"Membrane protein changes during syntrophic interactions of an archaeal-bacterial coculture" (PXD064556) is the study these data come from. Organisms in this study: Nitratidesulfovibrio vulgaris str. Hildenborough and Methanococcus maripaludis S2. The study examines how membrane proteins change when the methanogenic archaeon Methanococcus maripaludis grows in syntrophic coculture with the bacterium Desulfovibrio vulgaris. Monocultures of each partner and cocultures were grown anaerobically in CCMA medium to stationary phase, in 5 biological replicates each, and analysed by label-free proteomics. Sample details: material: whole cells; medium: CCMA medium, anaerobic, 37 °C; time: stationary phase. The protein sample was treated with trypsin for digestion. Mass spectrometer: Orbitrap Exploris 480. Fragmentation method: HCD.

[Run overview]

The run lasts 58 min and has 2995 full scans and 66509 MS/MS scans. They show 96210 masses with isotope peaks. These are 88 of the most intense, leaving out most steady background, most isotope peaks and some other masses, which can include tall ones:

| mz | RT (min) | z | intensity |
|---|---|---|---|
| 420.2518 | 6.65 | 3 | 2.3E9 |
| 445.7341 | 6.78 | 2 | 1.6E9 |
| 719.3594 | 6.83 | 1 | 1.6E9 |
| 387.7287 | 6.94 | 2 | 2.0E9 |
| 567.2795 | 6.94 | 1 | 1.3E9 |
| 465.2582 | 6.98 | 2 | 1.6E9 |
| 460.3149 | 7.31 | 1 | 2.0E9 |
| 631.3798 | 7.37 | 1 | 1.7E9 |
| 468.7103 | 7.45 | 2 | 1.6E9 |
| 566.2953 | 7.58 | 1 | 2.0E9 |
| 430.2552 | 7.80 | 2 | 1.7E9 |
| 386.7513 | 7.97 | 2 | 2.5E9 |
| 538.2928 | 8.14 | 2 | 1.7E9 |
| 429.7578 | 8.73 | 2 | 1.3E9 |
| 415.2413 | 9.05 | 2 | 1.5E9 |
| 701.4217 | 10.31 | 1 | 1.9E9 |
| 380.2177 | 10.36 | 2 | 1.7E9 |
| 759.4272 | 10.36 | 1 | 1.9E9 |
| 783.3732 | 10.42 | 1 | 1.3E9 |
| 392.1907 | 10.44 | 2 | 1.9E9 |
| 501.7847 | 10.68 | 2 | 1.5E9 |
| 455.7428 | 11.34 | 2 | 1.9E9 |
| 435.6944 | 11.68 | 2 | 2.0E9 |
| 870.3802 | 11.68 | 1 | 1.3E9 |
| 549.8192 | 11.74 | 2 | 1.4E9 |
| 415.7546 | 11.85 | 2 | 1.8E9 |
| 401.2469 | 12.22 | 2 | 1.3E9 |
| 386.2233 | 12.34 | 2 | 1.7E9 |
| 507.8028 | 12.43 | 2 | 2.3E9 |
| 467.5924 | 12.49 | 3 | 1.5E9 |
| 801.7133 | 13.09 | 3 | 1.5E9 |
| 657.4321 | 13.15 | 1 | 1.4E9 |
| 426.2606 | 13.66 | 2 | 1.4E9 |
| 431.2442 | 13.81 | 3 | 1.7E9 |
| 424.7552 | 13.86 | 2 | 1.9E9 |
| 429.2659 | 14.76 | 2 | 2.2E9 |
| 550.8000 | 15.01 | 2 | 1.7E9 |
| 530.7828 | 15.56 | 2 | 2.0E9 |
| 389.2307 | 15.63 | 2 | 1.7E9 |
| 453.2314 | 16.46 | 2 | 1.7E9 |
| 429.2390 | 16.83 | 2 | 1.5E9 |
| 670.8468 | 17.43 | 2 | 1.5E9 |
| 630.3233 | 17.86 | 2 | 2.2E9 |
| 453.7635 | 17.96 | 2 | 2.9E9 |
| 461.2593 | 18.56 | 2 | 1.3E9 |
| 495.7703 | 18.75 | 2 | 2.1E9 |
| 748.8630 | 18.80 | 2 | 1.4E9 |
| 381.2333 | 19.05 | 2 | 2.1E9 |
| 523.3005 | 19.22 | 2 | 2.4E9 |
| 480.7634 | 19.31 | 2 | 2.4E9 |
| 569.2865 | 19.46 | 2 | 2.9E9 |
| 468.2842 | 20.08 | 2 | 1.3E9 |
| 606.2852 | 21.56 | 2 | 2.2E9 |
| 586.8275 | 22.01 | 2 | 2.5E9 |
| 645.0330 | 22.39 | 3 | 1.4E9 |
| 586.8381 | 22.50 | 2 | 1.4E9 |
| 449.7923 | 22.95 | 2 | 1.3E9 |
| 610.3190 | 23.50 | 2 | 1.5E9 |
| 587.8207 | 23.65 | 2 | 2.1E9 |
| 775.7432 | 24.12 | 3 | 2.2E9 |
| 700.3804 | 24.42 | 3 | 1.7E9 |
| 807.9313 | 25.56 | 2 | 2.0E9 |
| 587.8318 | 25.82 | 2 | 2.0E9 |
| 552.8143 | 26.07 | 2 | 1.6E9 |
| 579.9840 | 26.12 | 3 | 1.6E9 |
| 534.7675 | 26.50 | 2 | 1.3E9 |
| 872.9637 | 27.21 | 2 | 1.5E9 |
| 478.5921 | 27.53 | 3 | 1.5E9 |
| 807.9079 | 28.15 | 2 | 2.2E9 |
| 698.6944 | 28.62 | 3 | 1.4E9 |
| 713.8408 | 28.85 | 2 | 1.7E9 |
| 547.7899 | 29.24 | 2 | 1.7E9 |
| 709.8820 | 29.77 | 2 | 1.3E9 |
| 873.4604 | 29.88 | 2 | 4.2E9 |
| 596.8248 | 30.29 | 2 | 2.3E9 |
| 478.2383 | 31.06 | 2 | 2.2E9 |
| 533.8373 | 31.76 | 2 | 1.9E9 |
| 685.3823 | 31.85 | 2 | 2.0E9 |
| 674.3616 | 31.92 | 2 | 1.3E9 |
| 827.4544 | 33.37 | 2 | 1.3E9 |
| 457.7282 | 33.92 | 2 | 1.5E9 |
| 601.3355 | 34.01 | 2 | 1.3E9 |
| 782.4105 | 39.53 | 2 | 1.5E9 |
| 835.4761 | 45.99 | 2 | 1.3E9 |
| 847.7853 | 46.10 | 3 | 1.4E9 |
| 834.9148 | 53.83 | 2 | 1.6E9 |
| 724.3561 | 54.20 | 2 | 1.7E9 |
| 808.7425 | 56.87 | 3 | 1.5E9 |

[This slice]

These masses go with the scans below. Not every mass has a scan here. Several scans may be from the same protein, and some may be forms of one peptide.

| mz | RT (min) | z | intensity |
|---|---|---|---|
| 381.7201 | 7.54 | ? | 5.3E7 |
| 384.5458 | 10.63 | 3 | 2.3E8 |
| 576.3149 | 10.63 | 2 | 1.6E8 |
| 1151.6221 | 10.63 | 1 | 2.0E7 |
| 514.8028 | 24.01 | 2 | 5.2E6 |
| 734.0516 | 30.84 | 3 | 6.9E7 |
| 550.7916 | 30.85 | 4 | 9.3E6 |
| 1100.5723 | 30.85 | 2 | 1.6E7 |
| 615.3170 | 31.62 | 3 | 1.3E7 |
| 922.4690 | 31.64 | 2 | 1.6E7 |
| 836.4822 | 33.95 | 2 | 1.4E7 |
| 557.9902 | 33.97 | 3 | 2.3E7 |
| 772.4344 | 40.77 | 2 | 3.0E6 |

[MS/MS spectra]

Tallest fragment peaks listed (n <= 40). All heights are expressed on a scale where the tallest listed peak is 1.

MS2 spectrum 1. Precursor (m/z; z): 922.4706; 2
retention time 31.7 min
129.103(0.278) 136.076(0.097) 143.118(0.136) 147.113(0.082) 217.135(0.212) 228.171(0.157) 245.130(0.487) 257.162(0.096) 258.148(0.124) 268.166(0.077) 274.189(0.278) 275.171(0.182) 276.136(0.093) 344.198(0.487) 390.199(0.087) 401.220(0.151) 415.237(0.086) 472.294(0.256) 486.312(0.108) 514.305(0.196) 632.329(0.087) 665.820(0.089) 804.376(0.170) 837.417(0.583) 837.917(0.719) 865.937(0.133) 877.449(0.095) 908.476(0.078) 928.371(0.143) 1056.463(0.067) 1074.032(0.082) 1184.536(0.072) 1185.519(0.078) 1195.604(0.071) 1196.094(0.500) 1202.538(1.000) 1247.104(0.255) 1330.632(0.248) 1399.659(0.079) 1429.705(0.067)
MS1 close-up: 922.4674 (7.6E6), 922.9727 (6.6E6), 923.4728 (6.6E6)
Best hit: GIPFVKPWDGDELDQK (0.99)
Annotation:
- 129.103: y1-H2O
- 143.118: a2
- 147.113: y1
- 217.135: internal PF-CO
- 228.171: internal VK
- 245.130: internal PF
- 257.162: y2-H2O
- 258.148: y2-NH3
- 268.166: b3
- 275.171: y2
- 344.198: internal PFV
- 390.199: y3
- 415.237: b4
- 472.294: internal PFVK
- 486.312: a5
- 514.305: b5
- 632.329: y5
- 665.820: y11²⁺
- 804.376: y7
- 837.417: y14²⁺
- 837.917: y14²⁺ M+1
- 1184.536: y10-H2O
- 1185.519: y10-NH3
- 1202.538: y10
- 1330.632: y11
- 1429.705: y12

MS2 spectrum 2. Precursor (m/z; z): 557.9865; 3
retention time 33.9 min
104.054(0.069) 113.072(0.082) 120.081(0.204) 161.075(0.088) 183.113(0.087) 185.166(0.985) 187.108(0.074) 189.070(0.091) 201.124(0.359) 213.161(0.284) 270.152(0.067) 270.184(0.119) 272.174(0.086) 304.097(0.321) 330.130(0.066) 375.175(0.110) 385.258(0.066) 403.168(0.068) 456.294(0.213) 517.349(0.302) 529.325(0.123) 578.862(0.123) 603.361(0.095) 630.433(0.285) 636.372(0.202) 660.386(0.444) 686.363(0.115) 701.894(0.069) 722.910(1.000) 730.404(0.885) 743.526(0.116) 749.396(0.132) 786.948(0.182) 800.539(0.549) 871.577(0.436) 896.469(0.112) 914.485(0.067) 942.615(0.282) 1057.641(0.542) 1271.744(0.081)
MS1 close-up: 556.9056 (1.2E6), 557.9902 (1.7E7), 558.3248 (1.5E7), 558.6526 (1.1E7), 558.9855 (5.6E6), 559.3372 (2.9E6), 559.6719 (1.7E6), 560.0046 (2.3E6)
Best hit: VLGMDVDAAGLITLRK (0.90)
Annotation:
- 104.054: immonium M
- 161.075: internal GM-CO
- 185.166: a2
- 189.070: internal GM
- 213.161: b2
- 270.184: b3
- 304.097: internal GMD
- 330.130: internal DVD
- 403.168: internal GMDV
- 517.349: y4
- 529.325: y10²⁺
- 578.862: y11²⁺
- 630.433: y5
- 636.372: y12²⁺
- 701.894: y13²⁺
- 730.404: y14²⁺
- 786.948: y15²⁺
- 800.539: y7
- 871.577: y8
- 942.615: y9
- 1057.641: y10
- 1271.744: y12

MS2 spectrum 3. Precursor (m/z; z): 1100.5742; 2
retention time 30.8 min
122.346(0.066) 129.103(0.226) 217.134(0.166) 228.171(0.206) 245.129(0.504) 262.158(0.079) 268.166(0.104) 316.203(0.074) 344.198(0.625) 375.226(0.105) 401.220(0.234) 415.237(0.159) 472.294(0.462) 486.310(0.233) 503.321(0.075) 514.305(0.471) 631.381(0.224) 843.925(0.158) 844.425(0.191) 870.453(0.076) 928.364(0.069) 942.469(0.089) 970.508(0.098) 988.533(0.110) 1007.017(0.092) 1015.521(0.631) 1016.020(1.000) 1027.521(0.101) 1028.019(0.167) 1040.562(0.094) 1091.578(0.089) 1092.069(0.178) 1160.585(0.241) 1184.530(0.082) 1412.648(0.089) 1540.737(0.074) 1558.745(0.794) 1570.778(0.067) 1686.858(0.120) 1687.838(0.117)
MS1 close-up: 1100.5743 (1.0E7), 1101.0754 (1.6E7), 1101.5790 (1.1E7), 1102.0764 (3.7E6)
Compared with scan 1, the neutral mass is about 356.21 Da heavier. Recurring here: scan 1's b3, b4 and b5. Shifted by that mass: scan 1's y1 to 503.321 (y4 here), y2 to 631.381 (y5 here), y5 to 988.533 (y8 here), y7 to 1160.585 (y10 here), y10 to 1558.745 (y13 here).
Best hit: GIPFVKPWDGDELDQKLDK (0.99)
Annotation:
- 129.103: y1-H2O
- 217.134: internal PF-CO
- 228.171: internal VK
- 245.129: internal PF
- 268.166: b3
- 344.198: internal PFV
- 375.226: y3
- 415.237: b4
- 472.294: internal PFVK
- 486.310: a5
- 503.321: y4
- 514.305: b5
- 631.381: y5
- 843.925: y14²⁺
- 844.425: y14²⁺ M+1
- 988.533: y8
- 1015.521: y17²⁺
- 1016.020: y17²⁺ M+1
- 1027.521: b18²⁺
- 1028.019: b18²⁺ M+1
- 1040.562: b9
- 1092.069: precursor-NH3²⁺
- 1160.585: y10
- 1540.737: y13-H2O
- 1558.745: y13

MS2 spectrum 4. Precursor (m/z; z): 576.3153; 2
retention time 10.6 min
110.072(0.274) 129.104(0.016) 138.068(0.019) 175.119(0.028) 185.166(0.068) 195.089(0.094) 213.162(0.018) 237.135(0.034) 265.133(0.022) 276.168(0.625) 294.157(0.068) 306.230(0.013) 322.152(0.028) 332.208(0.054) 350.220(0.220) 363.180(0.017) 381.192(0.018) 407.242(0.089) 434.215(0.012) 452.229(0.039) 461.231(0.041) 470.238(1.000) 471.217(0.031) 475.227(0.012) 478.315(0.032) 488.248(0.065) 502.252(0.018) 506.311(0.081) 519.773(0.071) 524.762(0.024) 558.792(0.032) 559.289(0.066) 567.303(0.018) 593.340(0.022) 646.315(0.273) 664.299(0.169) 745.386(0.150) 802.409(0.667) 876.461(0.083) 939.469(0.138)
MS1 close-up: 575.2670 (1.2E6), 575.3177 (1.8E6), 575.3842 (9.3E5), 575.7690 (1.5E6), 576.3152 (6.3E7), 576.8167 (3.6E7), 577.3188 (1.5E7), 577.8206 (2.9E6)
Best hit: LVHGVSAPDTR (0.99)
Annotation:
- 110.072: immonium H
- 175.119: y1
- 185.166: a2
- 195.089: internal HG
- 213.162: b2
- 237.135: internal VH
- 276.168: y2
- 294.157: internal VHG
- 332.208: b3-H2O
- 350.220: b3
- 381.192: internal HGVS
- 407.242: b4
- 461.231: y9-H2O²⁺
- 470.238: y9²⁺
- 471.217: y4-NH3
- 478.315: a5
- 488.248: y4
- 506.311: b5
- 519.773: y10²⁺
- 559.289: y5
- 593.340: b6
- 646.315: y6
- 745.386: y7
- 802.409: y8
- 876.461: b9
- 939.469: y9

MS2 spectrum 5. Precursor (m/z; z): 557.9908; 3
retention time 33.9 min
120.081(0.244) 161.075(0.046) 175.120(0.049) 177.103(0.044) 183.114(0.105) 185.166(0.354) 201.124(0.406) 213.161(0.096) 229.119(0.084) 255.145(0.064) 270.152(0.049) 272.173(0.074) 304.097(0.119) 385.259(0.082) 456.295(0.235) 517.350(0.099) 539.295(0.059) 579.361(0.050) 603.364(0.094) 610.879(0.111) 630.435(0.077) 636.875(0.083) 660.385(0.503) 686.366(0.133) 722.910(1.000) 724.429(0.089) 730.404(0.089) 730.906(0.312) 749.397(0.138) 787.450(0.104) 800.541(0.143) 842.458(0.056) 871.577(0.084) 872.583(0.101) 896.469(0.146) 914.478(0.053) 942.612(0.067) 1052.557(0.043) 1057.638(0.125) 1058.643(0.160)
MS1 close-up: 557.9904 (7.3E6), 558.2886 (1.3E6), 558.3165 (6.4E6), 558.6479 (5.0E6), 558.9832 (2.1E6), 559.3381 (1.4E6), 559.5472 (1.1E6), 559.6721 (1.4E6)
Same precursor as scan 2 and at about the same time. Shared peaks include scan 2's b2, y4, y5, y7, y8, y9, y10 and y14²⁺.
Best hit: VLGMDVDAAGLITLRK (0.90)
Annotation:
- 185.166: a2
- 213.161: b2
- 517.350: y4
- 630.435: y5
- 730.404: y14²⁺
- 800.541: y7
- 871.577: y8
- 942.612: y9
- 1057.638: y10
- 1058.643: y10 M+1

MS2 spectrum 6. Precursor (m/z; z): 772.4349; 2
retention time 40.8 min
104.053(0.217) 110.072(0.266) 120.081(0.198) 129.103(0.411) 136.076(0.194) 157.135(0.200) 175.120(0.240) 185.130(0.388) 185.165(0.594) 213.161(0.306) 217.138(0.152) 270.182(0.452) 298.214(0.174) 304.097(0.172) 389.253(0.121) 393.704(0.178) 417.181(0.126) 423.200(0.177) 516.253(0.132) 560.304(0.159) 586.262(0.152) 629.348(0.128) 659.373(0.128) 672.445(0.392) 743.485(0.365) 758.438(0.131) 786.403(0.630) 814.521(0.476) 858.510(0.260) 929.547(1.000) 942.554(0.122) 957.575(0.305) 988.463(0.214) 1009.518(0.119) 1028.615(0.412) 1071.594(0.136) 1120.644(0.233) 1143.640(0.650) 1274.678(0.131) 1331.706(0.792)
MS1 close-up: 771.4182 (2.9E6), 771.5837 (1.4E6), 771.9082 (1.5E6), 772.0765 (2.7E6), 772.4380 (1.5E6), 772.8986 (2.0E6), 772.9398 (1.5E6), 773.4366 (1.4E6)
Against scan 2, this peptide measures about 128.08 Da lighter. Recurring here: scan 2's b2 and b3. Moved by the same mass: that scan's y7 to 672.445 (y6 here), y8 to 743.485 (y7 here), y9 to 814.521 (y8 here), y10 to 929.547 (y9 here), y12 to 1143.640 (y11 here).
Best hit: VLGMDVDAAGLITLR (0.99)
Annotation:
- 104.053: immonium M
- 175.120: y1
- 185.165: a2
- 213.161: b2
- 270.182: b3
- 304.097: internal GMD
- 389.253: y3
- 417.181: internal LGMD
- 516.253: b5
- 672.445: y6
- 743.485: y7
- 814.521: y8
- 929.547: y9
- 1028.615: y10
- 1143.640: y11
- 1274.678: y12
- 1331.706: y13
Likely co-fragmented peptide: IALLENLAKEMVSDPEGVQEK, 3+, precursor 771.74. Ions: b2 185.130, b3 298.214, y5 560.304, y7 786.403, y9 988.463

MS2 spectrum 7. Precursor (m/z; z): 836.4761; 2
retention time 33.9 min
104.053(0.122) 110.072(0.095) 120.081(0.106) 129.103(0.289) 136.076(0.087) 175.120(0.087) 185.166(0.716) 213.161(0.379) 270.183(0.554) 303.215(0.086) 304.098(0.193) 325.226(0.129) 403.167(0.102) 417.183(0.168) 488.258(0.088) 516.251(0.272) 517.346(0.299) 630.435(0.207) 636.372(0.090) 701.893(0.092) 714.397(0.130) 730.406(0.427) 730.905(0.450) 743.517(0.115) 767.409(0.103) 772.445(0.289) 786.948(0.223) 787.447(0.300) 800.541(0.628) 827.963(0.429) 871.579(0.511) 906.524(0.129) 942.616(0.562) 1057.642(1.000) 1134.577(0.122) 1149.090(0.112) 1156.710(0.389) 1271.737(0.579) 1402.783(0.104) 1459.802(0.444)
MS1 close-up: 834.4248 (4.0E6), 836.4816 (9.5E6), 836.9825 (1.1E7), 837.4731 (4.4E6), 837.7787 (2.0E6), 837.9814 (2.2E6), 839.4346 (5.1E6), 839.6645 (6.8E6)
The same neutral mass as scan 2, at another charge and at about the same time. Shared peaks include scan 2's y8, y9, y10, y12, y12²⁺, y13²⁺, y14²⁺ and y15²⁺.
Best hit: VLGMDVDAAGLITLRK (0.90)
Annotation:
- 104.053: immonium M
- 129.103: y1-H2O
- 185.166: a2
- 213.161: b2
- 270.183: b3
- 303.215: y2
- 304.098: internal GMD
- 403.167: internal GMDV
- 417.183: internal LGMD
- 488.258: a5
- 516.251: b5
- 517.346: y4
- 630.435: y5
- 636.372: y12²⁺
- 701.893: y13²⁺
- 730.406: y14²⁺
- 730.905: y14²⁺ M+1
- 743.517: y6
- 786.948: y15²⁺
- 787.447: y15²⁺ M+1
- 800.541: y7
- 827.963: precursor-NH3²⁺
- 871.579: y8
- 942.616: y9
- 1057.642: y10
- 1156.710: y11
- 1271.737: y12
- 1402.783: y13
- 1459.802: y14

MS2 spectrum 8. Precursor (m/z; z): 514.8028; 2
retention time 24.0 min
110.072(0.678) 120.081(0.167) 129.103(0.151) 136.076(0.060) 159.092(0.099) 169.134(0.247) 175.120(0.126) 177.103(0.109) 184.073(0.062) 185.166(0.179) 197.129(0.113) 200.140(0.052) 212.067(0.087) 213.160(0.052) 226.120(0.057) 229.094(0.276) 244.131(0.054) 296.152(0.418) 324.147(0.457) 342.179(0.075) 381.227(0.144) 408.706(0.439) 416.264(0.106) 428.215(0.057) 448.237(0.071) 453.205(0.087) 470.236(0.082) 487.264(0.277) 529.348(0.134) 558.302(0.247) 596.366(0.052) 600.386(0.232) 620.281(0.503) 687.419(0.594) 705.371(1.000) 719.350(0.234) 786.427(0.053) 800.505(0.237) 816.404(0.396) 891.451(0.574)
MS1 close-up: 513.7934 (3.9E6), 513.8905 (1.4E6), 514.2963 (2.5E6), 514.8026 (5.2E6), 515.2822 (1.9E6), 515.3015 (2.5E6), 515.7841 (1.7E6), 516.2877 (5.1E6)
Best hit: NNLSALAAVR (0.90)
Annotation:
- 175.120: y1
- 212.067: b2-NH3
- 229.094: b2
- 342.179: b3
- 416.264: y4
- 529.348: y5
- 600.386: y6
- 687.419: y7
- 800.505: y8

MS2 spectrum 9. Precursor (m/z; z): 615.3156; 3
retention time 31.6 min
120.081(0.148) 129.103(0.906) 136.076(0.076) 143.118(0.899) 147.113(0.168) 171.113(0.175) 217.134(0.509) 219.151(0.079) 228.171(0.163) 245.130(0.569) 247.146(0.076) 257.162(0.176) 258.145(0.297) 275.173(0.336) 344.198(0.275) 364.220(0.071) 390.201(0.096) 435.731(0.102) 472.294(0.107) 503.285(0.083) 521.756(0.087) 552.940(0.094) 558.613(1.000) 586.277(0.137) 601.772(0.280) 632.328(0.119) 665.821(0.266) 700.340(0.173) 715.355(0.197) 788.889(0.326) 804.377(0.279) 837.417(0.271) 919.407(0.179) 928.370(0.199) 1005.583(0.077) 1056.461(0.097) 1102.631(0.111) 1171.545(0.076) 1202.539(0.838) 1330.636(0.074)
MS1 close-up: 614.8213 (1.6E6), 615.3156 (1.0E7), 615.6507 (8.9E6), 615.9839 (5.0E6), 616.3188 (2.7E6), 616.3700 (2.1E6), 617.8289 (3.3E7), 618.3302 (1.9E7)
Same neutral mass as scan 1, at another charge and at about the same time. The peaks in common include scan 1's y2, y3, y5, y7, y10, y11, y11²⁺ and y14²⁺.
Best hit: GIPFVKPWDGDELDQK (0.99)
Annotation:
- 120.081: immonium F
- 129.103: y1-H2O
- 143.118: a2
- 147.113: y1
- 171.113: b2
- 217.134: internal PF-CO
- 219.151: internal FV-CO
- 228.171: internal VK
- 245.130: internal PF
- 247.146: internal FV
- 257.162: y2-H2O
- 258.145: y2-NH3
- 275.173: y2
- 344.198: internal PFV
- 390.201: y3
- 472.294: internal PFVK
- 503.285: y4
- 558.613: y14³⁺
- 601.772: y10²⁺
- 632.328: y5
- 665.821: y11²⁺
- 715.355: y12²⁺
- 788.889: y13²⁺
- 804.377: y7
- 837.417: y14²⁺
- 919.407: y8
- 1202.539: y10
- 1330.636: y11

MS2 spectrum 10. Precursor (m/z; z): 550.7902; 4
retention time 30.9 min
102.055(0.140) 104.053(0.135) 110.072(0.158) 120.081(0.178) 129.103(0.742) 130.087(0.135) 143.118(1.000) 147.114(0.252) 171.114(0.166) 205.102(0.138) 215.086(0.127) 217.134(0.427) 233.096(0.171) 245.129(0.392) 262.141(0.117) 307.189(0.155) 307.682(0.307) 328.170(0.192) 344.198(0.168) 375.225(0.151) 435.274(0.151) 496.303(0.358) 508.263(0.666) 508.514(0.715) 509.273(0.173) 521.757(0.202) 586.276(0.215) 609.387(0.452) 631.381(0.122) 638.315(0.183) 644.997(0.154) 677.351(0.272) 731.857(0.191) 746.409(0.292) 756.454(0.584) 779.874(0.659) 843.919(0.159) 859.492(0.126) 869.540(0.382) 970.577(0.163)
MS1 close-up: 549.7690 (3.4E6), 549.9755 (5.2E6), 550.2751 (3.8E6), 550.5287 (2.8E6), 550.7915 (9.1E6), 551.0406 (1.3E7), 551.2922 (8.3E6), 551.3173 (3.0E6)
The same neutral mass as scan 3, in a different charge state and at about the same time. The peaks in common include scan 3's y3, y5 and y14²⁺.
Best hit: GIPFVKPWDGDELDQKLDK (0.99)
Annotation:
- 102.055: immonium E
- 120.081: immonium F
- 129.103: y1-H2O
- 130.087: y1-NH3
- 143.118: a2
- 147.114: y1
- 171.114: b2
- 262.141: y2
- 307.189: y5-H2O²⁺
- 307.682: y5-NH3²⁺
- 344.198: internal PFV
- 375.225: y3
- 508.263: y17⁴⁺
- 508.514: y17⁴⁺ M+1
- 631.381: y5
- 638.315: y11²⁺
- 644.997: y16³⁺
- 677.351: y17³⁺
- 746.409: y6
- 779.874: y13²⁺
- 843.919: y14²⁺
- 859.492: y7
Likely co-fragmented peptide: MTLFIALHR, 2+, precursor 551.32. Ions: b2 233.096, y4 496.303, y5 609.387, y6 756.454, y7 869.540

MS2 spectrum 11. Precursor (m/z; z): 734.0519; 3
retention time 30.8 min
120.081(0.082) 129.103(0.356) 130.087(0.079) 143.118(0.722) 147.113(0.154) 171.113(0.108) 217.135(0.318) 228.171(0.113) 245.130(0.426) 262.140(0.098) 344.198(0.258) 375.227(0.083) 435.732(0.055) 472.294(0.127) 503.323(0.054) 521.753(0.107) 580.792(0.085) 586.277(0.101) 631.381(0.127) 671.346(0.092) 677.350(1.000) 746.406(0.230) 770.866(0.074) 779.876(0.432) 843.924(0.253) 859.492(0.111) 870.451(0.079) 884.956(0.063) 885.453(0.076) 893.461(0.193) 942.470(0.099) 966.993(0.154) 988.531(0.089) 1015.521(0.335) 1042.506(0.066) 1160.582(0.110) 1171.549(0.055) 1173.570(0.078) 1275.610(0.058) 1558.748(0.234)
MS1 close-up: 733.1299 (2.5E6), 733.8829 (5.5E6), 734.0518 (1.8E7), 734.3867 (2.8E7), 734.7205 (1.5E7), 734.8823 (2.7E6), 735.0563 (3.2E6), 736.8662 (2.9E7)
The same neutral mass as scan 3, at another charge and at about the same time. The peaks in common include that scan's y3, y4, y5, y8, y10, y13, y14²⁺ and y17²⁺.
Best hit: GIPFVKPWDGDELDQKLDK (0.99)
Annotation:
- 120.081: immonium F
- 129.103: y1-H2O
- 130.087: y1-NH3
- 143.118: a2
- 147.113: y1
- 171.113: b2
- 217.135: internal PF-CO
- 228.171: internal VK
- 245.130: internal PF
- 262.140: y2
- 344.198: internal PFV
- 375.227: y3
- 472.294: internal PFVK
- 503.323: y4
- 580.792: y10²⁺
- 631.381: y5
- 677.350: y17³⁺
- 746.406: y6
- 770.866: y13-H2O²⁺
- 779.876: y13²⁺
- 843.924: y14²⁺
- 859.492: y7
- 893.461: y15²⁺
- 966.993: y16²⁺
- 988.531: y8
- 1015.521: y17²⁺
- 1160.582: y10
- 1275.610: y11
- 1558.748: y13

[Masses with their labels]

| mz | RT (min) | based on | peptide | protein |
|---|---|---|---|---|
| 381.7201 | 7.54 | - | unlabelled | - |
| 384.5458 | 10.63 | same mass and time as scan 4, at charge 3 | LVHGVSAPDTR | Dehydrogenase, FMN-dependent family (Q727S1) |
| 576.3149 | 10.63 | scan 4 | LVHGVSAPDTR | Dehydrogenase, FMN-dependent family (Q727S1) |
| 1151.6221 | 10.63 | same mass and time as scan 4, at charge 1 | LVHGVSAPDTR | Dehydrogenase, FMN-dependent family (Q727S1) |
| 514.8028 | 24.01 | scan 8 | NNLSALAAVR | Dehydrogenase, FMN-dependent family (Q727S1) |
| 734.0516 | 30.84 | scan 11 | GIPFVKPWDGDELDQKLDK | Dehydrogenase, FMN-dependent family (Q727S1) |
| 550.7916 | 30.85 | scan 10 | GIPFVKPWDGDELDQKLDK | Dehydrogenase, FMN-dependent family (Q727S1) |
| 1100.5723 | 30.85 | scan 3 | GIPFVKPWDGDELDQKLDK | Dehydrogenase, FMN-dependent family (Q727S1) |
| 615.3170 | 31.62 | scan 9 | GIPFVKPWDGDELDQK | Dehydrogenase, FMN-dependent family (Q727S1) |
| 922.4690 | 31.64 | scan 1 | GIPFVKPWDGDELDQK | Dehydrogenase, FMN-dependent family (Q727S1) |
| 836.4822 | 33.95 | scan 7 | VLGMDVDAAGLITLRK | Dehydrogenase, FMN-dependent family (Q727S1) |
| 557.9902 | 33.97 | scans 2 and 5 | VLGMDVDAAGLITLRK | Dehydrogenase, FMN-dependent family (Q727S1) |
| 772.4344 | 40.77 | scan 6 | VLGMDVDAAGLITLR | Dehydrogenase, FMN-dependent family (Q727S1) |

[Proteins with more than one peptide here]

- Scans 1, 2, 3, 4, 5, 6, 7, 8, 9, 10 and 11: 6 peptides of Dehydrogenase, FMN-dependent family (DVU_2784, Q727S1, Nitratidesulfovibrio vulgaris). These scans cover residues 45-54, 59-69, 142-160 and 168-183 of its 341 residues.